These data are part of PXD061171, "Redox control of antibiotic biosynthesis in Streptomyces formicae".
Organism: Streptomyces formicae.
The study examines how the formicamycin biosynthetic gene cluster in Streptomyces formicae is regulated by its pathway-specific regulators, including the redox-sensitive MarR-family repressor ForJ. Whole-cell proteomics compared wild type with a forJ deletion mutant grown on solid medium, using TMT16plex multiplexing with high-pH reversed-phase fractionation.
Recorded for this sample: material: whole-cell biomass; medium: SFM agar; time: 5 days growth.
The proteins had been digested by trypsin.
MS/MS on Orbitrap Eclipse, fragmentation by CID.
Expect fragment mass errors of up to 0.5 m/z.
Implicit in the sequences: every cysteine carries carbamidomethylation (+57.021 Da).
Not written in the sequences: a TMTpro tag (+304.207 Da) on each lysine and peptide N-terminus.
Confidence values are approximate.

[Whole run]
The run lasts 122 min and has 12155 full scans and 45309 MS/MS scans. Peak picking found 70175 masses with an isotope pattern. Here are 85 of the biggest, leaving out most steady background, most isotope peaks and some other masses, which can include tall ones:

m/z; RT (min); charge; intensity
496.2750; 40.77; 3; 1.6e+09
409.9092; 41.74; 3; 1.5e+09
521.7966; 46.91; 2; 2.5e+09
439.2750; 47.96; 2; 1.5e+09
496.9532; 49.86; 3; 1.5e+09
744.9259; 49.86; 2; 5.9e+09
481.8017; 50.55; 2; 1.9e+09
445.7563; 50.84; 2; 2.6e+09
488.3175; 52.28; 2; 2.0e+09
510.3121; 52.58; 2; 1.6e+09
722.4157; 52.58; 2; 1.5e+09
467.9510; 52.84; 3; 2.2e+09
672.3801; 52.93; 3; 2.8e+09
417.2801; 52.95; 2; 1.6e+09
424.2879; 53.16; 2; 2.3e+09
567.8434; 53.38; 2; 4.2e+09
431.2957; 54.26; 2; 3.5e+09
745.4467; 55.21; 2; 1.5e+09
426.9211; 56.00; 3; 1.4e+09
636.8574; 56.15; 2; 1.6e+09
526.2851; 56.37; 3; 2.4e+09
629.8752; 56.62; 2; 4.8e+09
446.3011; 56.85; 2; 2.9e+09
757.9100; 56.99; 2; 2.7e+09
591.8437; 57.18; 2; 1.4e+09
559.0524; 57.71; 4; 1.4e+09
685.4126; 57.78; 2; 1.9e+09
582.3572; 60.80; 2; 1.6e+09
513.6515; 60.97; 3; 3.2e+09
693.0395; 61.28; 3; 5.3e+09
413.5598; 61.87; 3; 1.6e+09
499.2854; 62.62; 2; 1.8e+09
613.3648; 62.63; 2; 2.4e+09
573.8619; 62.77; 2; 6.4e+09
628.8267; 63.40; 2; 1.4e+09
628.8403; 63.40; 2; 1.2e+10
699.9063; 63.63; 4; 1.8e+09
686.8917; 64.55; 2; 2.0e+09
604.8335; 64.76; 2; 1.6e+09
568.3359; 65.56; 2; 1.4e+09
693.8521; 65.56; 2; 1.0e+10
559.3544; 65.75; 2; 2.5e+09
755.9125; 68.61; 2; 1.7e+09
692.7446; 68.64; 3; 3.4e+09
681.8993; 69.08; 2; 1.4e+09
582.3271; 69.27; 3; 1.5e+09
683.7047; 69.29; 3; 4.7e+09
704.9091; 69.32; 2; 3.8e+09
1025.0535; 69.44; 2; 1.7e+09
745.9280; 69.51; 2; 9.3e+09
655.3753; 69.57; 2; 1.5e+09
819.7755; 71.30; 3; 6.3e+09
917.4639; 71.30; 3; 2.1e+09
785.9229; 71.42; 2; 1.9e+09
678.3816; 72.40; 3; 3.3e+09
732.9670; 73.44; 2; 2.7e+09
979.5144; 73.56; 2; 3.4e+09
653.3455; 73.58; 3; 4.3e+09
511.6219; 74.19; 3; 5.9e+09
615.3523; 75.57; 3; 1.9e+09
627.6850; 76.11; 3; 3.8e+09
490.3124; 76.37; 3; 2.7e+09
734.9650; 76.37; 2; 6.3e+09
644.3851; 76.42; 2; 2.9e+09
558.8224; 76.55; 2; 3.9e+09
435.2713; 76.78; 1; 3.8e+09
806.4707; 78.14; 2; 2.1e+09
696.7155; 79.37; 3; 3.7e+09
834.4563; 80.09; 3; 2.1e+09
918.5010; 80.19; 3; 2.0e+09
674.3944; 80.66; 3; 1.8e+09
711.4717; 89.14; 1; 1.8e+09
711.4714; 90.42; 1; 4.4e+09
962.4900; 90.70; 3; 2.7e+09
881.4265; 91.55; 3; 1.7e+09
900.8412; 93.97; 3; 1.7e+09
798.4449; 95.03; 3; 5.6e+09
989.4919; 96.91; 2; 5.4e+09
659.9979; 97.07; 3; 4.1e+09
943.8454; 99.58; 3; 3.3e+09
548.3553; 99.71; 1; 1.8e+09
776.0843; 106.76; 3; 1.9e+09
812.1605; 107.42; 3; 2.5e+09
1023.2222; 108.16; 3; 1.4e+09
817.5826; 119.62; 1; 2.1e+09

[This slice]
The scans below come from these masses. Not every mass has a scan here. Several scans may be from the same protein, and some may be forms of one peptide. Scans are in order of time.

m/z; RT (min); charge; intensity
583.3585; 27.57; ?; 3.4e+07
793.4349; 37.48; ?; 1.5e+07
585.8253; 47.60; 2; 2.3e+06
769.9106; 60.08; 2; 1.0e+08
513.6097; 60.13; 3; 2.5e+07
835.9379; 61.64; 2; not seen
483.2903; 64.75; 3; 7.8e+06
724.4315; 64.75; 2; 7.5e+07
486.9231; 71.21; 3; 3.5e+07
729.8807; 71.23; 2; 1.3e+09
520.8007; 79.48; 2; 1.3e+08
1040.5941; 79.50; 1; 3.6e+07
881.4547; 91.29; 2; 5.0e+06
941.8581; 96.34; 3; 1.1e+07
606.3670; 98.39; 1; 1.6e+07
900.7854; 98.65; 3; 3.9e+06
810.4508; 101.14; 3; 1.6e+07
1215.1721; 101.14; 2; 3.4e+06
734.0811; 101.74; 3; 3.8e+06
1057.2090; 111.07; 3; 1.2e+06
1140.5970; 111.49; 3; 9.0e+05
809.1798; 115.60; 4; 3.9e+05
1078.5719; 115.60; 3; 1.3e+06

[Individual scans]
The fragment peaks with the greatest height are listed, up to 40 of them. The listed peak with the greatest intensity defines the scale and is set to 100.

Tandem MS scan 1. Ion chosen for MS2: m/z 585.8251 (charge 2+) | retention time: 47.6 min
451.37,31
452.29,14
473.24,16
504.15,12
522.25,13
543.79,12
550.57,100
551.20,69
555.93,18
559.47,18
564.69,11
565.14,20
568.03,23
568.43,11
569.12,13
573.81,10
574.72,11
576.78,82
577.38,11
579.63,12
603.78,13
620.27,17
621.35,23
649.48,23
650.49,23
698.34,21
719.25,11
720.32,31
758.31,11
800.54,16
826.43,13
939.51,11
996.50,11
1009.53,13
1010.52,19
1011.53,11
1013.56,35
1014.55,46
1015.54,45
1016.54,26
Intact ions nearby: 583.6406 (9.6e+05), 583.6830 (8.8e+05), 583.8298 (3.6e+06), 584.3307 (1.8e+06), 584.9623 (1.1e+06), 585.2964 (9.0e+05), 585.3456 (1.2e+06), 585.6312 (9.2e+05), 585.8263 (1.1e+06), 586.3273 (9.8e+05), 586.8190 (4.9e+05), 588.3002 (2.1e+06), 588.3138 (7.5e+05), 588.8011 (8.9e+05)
Matches:
1) TYEQLGR: 0.98
Protein: Glutathione hydrolase proenzyme (KY5_6696, A0A291QJS0)
Peak annotations:
ion	m/z
y4	473.24
b3	698.34
b4	826.43
b5	939.51
b6	996.50
b2-18	551.20
prec-18^2	576.78

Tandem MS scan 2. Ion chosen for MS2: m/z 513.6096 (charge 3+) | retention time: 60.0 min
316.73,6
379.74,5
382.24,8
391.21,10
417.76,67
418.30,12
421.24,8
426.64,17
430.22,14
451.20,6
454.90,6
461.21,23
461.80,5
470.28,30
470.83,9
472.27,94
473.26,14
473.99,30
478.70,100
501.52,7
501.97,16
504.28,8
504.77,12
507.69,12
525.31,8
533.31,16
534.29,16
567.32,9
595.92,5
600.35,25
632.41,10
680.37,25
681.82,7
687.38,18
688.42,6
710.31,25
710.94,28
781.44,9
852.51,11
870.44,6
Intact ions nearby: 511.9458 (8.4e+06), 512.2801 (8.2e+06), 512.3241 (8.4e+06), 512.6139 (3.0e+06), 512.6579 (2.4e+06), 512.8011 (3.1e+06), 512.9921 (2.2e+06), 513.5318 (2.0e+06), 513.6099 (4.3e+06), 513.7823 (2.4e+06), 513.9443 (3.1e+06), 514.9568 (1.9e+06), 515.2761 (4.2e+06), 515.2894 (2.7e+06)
Matches:
1) DFITASQPEAR: 0.99
Protein: Peptidase M14 domain-containing protein (KY5_2482, A0A291Q6T9)
Peak annotations:
ion	m/z
y4	472.27
y5	600.35
y6	687.38
y7^2	379.74
y8^2	430.22
b2	567.32
b3	680.37
b4	781.44
b5	852.51
b5^2	426.64
b6^2	470.28
b7^2	534.29
y8-18^2	421.24
b5-18^2	417.76
b7-18^2	525.31
prec-18^3	507.69
y4 M+1	473.26
y6 M+1	688.42

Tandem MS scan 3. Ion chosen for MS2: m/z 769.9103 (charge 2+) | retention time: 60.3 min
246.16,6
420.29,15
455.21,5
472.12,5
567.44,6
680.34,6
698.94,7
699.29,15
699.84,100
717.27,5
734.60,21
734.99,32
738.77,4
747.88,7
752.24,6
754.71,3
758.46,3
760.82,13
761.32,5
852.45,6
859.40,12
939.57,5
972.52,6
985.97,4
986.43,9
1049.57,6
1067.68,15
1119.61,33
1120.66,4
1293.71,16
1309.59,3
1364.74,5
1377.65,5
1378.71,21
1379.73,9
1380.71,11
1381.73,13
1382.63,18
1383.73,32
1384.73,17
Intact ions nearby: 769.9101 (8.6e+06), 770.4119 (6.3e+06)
Same neutral mass as scan 2, at another charge and at about the same time. Recurring here: that scan's b2, b3 and b5.
Matches:
1) DFITASQPEAR: 0.99
Protein: Peptidase M14 domain-containing protein (KY5_2482, A0A291Q6T9)
Peak annotations:
ion	m/z
y2	246.16
y7	758.46
y8	859.40
y9	972.52
y10	1119.61
b1	420.29
b2	567.44
b3	680.34
b5	852.45
b6	939.57
b7	1067.68
b9	1293.71
b10	1364.74
y4-17	455.21
b7-18	1049.57
prec-18^2	760.82
y10 M+1	1120.66

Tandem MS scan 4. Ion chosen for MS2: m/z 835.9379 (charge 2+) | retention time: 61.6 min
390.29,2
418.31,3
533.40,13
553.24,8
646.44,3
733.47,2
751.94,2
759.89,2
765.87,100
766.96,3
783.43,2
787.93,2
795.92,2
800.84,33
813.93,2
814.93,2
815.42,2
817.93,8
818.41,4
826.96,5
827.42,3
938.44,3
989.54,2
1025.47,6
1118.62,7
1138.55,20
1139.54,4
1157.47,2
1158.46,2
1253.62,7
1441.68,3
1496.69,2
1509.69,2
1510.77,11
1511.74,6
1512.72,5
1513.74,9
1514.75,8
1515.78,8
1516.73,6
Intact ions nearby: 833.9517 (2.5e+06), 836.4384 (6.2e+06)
Matches:
1) LDLSGAQEGGTYR: 0.99
Protein: Aminopeptidase N (KY5_2782, A0A291Q7N3)
Peak annotations:
ion	m/z
y5	553.24
y9	938.44
y10	1025.47
y11	1138.55
y12	1253.62
b1	418.31
b2	533.40
b3	646.44
b4	733.47
b7	989.54
b8	1118.62
b12	1496.69
a1	390.29
prec-18^2	826.96
y11 M+1	1139.54

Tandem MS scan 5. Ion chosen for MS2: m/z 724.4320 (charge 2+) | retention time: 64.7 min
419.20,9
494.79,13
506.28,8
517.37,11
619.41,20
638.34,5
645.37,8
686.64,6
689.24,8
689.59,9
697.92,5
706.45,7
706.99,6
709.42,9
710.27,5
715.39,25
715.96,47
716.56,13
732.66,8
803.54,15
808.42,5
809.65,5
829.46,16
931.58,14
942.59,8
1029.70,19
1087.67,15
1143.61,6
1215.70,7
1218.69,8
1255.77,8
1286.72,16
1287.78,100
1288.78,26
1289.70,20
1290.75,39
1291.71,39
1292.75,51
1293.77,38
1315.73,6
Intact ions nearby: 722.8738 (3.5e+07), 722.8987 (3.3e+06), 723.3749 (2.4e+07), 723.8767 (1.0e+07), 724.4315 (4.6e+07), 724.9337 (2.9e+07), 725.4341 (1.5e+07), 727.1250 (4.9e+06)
Matches:
1) NSLLAQGVSVR: 0.99
Protein: Peptidase M14 domain-containing protein (KY5_2482, A0A291Q6T9)
Peak annotations:
ion	m/z
y5	517.37
y6	645.37
y8	829.46
y9	942.59
y10	1029.70
b1	419.20
b2	506.28
b3	619.41
b4	732.66
b5	803.54
b6	931.58
b8	1087.67
b10-18	1255.77

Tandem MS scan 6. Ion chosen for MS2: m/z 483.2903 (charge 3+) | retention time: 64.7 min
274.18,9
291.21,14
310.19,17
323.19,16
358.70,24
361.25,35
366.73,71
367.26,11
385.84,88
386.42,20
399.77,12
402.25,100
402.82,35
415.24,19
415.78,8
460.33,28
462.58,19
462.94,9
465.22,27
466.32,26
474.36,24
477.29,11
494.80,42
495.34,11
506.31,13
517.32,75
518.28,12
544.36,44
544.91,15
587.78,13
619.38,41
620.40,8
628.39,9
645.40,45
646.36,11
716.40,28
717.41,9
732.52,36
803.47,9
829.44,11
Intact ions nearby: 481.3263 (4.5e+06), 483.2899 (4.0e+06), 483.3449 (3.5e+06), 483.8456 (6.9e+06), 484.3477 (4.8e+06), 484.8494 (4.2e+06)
Same neutral mass as scan 5, at another charge and at about the same time. The peaks in common include scan 5's b2, b3, b4, b5, y5, y6 and y8.
Matches:
1) NSLLAQGVSVR: 0.99
Protein: Peptidase M14 domain-containing protein (KY5_2482, A0A291Q6T9)
Peak annotations:
ion	m/z
y2	274.18
y3	361.25
y4	460.33
y5	517.32
y6	645.40
y6^2	323.19
y7	716.40
y7^2	358.70
y8	829.44
y8^2	415.24
b2	506.31
b3	619.38
b4	732.52
b5	803.47
b5^2	402.25
b7^2	494.80
b8^2	544.36
b9^2	587.78
y9-18^2	462.94
y6-17 or b10-18^2	628.39
prec-18^3	477.29
y5 M+1	518.28
b3 M+1	620.40
y6 M+1	646.36
y7 M+1	717.41

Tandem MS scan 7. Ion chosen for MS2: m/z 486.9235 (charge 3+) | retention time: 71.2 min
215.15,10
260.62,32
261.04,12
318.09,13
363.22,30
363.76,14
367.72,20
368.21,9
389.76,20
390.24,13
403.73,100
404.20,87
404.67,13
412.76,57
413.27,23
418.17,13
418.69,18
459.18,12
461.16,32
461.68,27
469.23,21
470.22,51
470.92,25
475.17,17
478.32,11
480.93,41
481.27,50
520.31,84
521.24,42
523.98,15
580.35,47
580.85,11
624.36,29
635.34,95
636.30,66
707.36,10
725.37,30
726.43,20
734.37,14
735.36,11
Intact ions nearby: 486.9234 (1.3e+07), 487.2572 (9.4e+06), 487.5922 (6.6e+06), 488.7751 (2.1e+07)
Matches:
1) DGFTVDPTFR: 0.90
Protein: Glutathione hydrolase proenzyme (KY5_6696, A0A291QJS0)
Peak annotations:
ion	m/z
y4	520.31
y4^2	260.62
y5	635.34
y5^2	318.09
y6	734.37
y6^2	367.72
y7^2	418.69
b3	624.36
b4	725.37
b5^2	412.76
b6^2	470.22
b2-18	459.18
b4-18	707.36
b5-18^2	403.73
prec-18^3	481.27

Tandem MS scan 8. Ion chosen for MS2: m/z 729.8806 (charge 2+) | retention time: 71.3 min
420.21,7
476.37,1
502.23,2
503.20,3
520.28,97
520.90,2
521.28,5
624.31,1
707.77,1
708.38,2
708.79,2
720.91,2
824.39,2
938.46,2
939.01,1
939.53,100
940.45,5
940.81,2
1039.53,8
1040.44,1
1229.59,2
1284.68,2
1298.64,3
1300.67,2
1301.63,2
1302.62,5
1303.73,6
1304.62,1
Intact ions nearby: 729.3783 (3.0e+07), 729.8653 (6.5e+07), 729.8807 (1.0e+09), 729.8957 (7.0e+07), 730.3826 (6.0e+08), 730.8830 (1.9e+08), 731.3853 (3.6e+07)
Matches:
1) DGFTVDPTFR: 0.99
Protein: Glutathione hydrolase proenzyme (KY5_6696, A0A291QJS0)
Peak annotations:
ion	m/z
y4	520.28
y9	1039.53
b1	420.21
b3	624.31
b5	824.39
b6	939.53
b9	1284.68
y4-18	502.23
y4-17	503.20
b6 M+1	940.45
y9 M+1	1040.44

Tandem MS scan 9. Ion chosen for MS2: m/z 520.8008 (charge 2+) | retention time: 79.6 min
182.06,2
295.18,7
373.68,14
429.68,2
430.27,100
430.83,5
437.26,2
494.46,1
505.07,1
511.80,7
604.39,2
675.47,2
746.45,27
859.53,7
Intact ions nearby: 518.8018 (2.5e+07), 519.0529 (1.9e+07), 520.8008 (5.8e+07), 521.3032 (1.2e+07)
Matches:
1) EGIAALY: 0.99
Protein: Glutathione hydrolase proenzyme (KY5_6696, A0A291QJS0)
Peak annotations:
ion	m/z
y1	182.06
y2	295.18
y4	437.26
b3	604.39
b4	675.47
b5	746.45
b6	859.53
prec-18^2	511.80

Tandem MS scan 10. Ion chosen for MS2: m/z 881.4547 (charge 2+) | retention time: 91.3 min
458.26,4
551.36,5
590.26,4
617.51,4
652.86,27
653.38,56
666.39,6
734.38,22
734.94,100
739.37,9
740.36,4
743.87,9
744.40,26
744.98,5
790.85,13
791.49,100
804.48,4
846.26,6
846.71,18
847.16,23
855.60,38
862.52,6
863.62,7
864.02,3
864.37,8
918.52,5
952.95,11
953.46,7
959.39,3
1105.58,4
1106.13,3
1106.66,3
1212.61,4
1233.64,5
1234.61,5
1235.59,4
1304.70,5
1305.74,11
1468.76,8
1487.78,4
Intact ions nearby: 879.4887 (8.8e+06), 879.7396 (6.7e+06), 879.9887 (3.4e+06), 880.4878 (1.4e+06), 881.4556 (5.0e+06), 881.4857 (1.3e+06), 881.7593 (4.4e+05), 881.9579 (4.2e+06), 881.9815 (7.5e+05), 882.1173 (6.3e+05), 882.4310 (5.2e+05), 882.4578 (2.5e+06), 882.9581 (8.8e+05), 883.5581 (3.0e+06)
Matches:
1) FVDPVDQQAYLY: 0.90
Protein: Aminopeptidase N (KY5_2782, A0A291Q7N3)
Peak annotations:
ion	m/z
y3	458.26
b2	551.36
b3	666.39
b5	862.52
b7	1105.58
b8	1233.64
b9	1304.70
b6-18	959.39

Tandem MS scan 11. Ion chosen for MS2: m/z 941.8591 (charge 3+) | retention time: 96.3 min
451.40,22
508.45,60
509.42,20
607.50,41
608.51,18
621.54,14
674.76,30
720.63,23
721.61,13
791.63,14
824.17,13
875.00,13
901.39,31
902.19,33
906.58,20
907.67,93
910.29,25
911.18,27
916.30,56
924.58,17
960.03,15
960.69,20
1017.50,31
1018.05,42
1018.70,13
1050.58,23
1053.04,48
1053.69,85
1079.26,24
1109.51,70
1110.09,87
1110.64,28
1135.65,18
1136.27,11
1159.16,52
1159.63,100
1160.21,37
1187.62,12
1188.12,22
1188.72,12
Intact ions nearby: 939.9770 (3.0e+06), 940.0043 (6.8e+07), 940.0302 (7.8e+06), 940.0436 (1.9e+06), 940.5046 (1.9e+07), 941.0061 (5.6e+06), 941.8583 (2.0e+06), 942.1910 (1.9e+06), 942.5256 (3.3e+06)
Matches:
1) TDRVELDVDGELTAVDALVGK: 0.99
Protein: Aminopeptidase N (KY5_2782, A0A291Q7N3)
Peak annotations:
ion	m/z
y1	451.40
y2	508.45
y3	607.50
y4	720.63
y5	791.63
y6	906.58
b9^2	674.76
b12^2	824.17
b14^2	910.29
b16^2	1017.50
b18^2	1109.51
b20^2	1187.62
y2 M+1	509.42
y3 M+1	608.51
y4 M+1	721.61

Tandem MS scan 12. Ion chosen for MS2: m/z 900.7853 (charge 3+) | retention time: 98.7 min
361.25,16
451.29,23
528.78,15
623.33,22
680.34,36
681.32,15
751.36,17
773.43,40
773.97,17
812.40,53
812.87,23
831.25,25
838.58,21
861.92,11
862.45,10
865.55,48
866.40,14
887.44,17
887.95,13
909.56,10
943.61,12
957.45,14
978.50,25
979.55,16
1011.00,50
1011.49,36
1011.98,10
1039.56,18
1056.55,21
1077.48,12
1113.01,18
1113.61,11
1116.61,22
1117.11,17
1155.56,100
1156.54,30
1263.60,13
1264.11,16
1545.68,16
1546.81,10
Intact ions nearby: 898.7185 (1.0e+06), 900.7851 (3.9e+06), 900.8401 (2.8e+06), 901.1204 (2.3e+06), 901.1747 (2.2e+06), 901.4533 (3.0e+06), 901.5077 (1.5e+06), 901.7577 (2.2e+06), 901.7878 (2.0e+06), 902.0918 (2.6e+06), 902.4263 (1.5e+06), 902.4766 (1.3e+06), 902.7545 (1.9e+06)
Matches:
1) EM[Oxidation]NFDVVPVSNAVLNAGFDWR: 0.99
Protein: Peptidase M14 domain-containing protein (KY5_2482, A0A291Q6T9)
Peak annotations:
ion	m/z
y2	361.25
y4	623.33
y5	680.34
y6	751.36
y7	865.55
y8	978.50
y9	1077.48
y14	1545.68
y14^2	773.43
b5	957.45
b6	1056.55
b6^2	528.78
b7	1155.56
b12^2	812.40
b13^2	861.92
b16^2	1011.00
b18^2	1113.01
b20^2	1264.11
b14-18^2	909.56
b17^2 or b6-17	1039.56
y5 M+1	681.32
y7 M+1	866.40
y8 M+1	979.55
b7 M+1	1156.54
y14 M+1	1546.81

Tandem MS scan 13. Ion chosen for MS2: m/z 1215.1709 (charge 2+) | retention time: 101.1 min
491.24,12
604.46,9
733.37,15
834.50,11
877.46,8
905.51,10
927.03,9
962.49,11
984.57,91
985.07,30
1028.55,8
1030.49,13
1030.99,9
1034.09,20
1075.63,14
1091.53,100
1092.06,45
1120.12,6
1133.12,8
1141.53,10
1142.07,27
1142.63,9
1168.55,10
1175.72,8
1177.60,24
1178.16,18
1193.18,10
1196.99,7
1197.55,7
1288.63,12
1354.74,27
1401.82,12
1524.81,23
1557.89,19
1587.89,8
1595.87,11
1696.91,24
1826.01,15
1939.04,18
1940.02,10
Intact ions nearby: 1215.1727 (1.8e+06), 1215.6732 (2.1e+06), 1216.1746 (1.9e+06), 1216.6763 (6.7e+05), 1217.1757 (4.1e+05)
Matches:
1) WLETAGINVLRPVVDVDTAG: 0.99
Protein: Aminopeptidase N (KY5_2782, A0A291Q7N3)
Peak annotations:
ion	m/z
y10	1028.55
y11	1141.53
y13	1354.74
y15	1524.81
y16	1595.87
y17	1696.91
y18	1826.01
y19	1939.04
b1	491.24
b2	604.46
b3	733.37
b4	834.50
b5	905.51
b6	962.49
b7	1075.63
b9	1288.63
b10	1401.82
b11	1557.89
b14^2	927.03
b15^2	984.57
b16^2	1034.09
b17^2	1091.53
b18^2	1142.07
b19^2	1177.60
b18-18^2	1133.12
a5	877.46
y19 M+1	1940.02

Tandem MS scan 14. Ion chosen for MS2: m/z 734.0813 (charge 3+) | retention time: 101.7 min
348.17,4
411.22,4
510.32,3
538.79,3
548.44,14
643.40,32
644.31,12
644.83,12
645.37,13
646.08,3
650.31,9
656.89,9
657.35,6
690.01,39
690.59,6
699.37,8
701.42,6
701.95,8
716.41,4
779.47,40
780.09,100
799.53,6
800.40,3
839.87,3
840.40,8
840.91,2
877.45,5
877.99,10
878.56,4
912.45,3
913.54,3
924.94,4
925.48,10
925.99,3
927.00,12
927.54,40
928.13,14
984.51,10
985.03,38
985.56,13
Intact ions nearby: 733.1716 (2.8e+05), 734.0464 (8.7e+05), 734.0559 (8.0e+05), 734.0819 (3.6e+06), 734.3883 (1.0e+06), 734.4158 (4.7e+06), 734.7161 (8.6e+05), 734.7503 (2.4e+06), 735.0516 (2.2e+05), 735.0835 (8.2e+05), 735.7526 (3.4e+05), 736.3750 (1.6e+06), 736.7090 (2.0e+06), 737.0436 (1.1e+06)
Compared with scan 13, this peptide measures about 229.11 Da lighter. Recurring here: that scan's b15^2. Moved by the same mass: scan 13's y10 to 799.53 (y7 here), y11 to 912.45 (y8 here).
Matches:
1) WLETAGINVLRPVVDVD: 0.90
Protein: Aminopeptidase N (KY5_2782, A0A291Q7N3)
Peak annotations:
ion	m/z
y3	348.17
y6	643.40
y7	799.53
y8	912.45
b9^2	644.83
b10^2	701.42
b11^2	779.47
b13^2	877.99
b14^2	927.54
b15^2	985.03
y6 M+1	644.31
y7 M+1	800.40

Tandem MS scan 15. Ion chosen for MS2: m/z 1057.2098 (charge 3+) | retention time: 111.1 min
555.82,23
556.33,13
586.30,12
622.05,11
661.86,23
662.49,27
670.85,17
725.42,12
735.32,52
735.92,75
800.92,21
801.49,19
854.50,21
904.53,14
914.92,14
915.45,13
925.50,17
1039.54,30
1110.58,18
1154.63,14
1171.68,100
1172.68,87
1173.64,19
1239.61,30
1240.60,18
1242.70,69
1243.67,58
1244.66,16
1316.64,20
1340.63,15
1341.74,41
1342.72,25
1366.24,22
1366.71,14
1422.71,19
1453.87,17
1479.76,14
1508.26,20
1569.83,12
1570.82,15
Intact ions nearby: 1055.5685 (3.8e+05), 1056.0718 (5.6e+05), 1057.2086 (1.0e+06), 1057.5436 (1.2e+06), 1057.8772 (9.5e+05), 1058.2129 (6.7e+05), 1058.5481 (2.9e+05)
Matches:
1) FDSAEANAETFIDLVAPAVHEVVLNGH: 0.99
Protein: Aminopeptidase N (KY5_2782, A0A291Q7N3)
Peak annotations:
ion	m/z
y8	904.53
y11	1171.68
y11^2	586.30
y12	1242.70
y12^2	622.05
y13	1341.74
y15	1569.83
b4	725.42
b5	854.50
b6	925.50
b7	1039.54
b8	1110.58
b9	1239.61
b10	1340.63
b12^2	800.92
b14^2	914.92
b22^2	1316.64
b24^2	1422.71
b25^2	1479.76
b26^2	1508.26
y11-17	1154.63
y13-18^2	662.49
b8^2 or y16-18^3	555.82
y11 M+1	1172.68
b9 M+1	1240.60
y12 M+1	1243.67
y13 M+1	1342.72

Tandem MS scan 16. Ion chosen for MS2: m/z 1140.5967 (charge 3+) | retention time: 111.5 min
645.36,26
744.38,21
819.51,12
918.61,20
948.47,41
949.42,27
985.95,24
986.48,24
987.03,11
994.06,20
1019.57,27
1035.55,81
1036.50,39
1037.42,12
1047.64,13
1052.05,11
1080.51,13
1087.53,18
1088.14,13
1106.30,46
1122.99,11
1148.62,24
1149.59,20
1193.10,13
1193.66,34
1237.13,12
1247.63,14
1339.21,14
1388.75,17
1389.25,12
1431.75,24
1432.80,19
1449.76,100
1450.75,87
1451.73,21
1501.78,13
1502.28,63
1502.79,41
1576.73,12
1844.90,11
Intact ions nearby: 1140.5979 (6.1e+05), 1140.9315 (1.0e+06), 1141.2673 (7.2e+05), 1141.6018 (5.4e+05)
Matches:
1) AWASVVESDSLPNAIQEAVISGFVQVDQR: 0.90
Protein: Aminopeptidase N (KY5_2782, A0A291Q7N3)
Peak annotations:
ion	m/z
y5	645.36
y6	744.38
y8	948.47
y9	1035.55
y10	1148.62
y11	1247.63
y18^2	986.48
b5	819.51
b6	918.61
b7	1047.64
b11	1449.76
b15	1844.90
b18^2	1087.53
b20^2	1193.10
b21^2	1237.13
b26^2	1502.28
b11-18	1431.75
a7	1019.57
y8 M+1	949.42
y9 M+1	1036.50
y10 M+1	1149.59
b11-18 M+1	1432.80
b11 M+1	1450.75

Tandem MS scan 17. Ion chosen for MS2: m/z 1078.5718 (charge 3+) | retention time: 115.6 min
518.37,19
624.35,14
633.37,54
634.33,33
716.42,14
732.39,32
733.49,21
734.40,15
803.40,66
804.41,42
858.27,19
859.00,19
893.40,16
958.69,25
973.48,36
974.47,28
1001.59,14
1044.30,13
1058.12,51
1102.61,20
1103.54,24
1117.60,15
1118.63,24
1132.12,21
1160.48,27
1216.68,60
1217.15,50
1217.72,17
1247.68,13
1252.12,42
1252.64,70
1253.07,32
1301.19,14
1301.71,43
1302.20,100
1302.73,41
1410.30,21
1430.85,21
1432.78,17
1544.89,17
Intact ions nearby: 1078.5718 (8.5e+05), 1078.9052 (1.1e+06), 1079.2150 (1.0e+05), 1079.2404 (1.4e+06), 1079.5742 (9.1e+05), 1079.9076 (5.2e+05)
Matches:
1) TDADLALLEALLDGSESIEGLAVDTELR: 0.90
Protein: Aminopeptidase N (KY5_2782, A0A291Q7N3)
Peak annotations:
ion	m/z
y4	518.37
y5	633.37
y6	732.39
y7	803.40
y9	973.48
y10	1102.61
y12	1302.73
b8	1117.60
b11	1430.85
b22^2	1252.12
b23^2	1301.19
y7 M+1	804.41
y9 M+1	974.47

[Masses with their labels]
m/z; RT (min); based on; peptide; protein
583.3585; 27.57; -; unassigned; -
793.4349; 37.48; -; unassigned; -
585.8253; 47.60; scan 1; TYEQLGR; Glutathione hydrolase proenzyme (A0A291QJS0)
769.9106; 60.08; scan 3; DFITASQPEAR; Peptidase M14 domain-containing protein (A0A291Q6T9)
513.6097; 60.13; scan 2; DFITASQPEAR; Peptidase M14 domain-containing protein (A0A291Q6T9)
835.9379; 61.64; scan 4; LDLSGAQEGGTYR; Aminopeptidase N (A0A291Q7N3)
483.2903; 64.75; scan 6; NSLLAQGVSVR; Peptidase M14 domain-containing protein (A0A291Q6T9)
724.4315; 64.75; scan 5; NSLLAQGVSVR; Peptidase M14 domain-containing protein (A0A291Q6T9)
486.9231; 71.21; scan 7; DGFTVDPTFR; Glutathione hydrolase proenzyme (A0A291QJS0)
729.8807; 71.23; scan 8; DGFTVDPTFR; Glutathione hydrolase proenzyme (A0A291QJS0)
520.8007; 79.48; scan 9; EGIAALY; Glutathione hydrolase proenzyme (A0A291QJS0)
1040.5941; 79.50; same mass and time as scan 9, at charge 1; EGIAALY; Glutathione hydrolase proenzyme (A0A291QJS0)
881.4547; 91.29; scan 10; FVDPVDQQAYLY; Aminopeptidase N (A0A291Q7N3)
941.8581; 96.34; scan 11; TDRVELDVDGELTAVDALVGK; Aminopeptidase N (A0A291Q7N3)
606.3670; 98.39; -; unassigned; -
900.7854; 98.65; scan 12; EM[Oxidation]NFDVVPVSNAVLNAGFDWR; Peptidase M14 domain-containing protein (A0A291Q6T9)
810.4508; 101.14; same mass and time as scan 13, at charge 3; WLETAGINVLRPVVDVDTAG; Aminopeptidase N (A0A291Q7N3)
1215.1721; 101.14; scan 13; WLETAGINVLRPVVDVDTAG; Aminopeptidase N (A0A291Q7N3)
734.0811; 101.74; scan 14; WLETAGINVLRPVVDVD; Aminopeptidase N (A0A291Q7N3)
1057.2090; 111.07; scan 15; FDSAEANAETFIDLVAPAVHEVVLNGH; Aminopeptidase N (A0A291Q7N3)
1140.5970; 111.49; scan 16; AWASVVESDSLPNAIQEAVISGFVQVDQR; Aminopeptidase N (A0A291Q7N3)
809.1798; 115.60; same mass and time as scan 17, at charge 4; TDADLALLEALLDGSESIEGLAVDTELR; Aminopeptidase N (A0A291Q7N3)
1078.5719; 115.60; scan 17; TDADLALLEALLDGSESIEGLAVDTELR; Aminopeptidase N (A0A291Q7N3)

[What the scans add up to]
- Scans 1, 7, 8 and 9: 3 peptides of Glutathione hydrolase proenzyme (KY5_6696, A0A291QJS0). These scans cover residues 162-171 and 212-225 of its 584 residues.
- Scans 2, 3, 5, 6 and 12: 3 peptides of Peptidase M14 domain-containing protein (KY5_2482, A0A291Q6T9). These scans cover residues 255-265, 602-612 and 670-690 of its 862 residues.
- Scans 4, 10, 11, 13, 14, 15, 16 and 17: 8 peptides of Aminopeptidase N (KY5_2782, A0A291Q7N3). These scans cover residues 27-39, 46-72, 115-126, 446-465, 511-531, 668-695 and 745-773 of its 855 residues.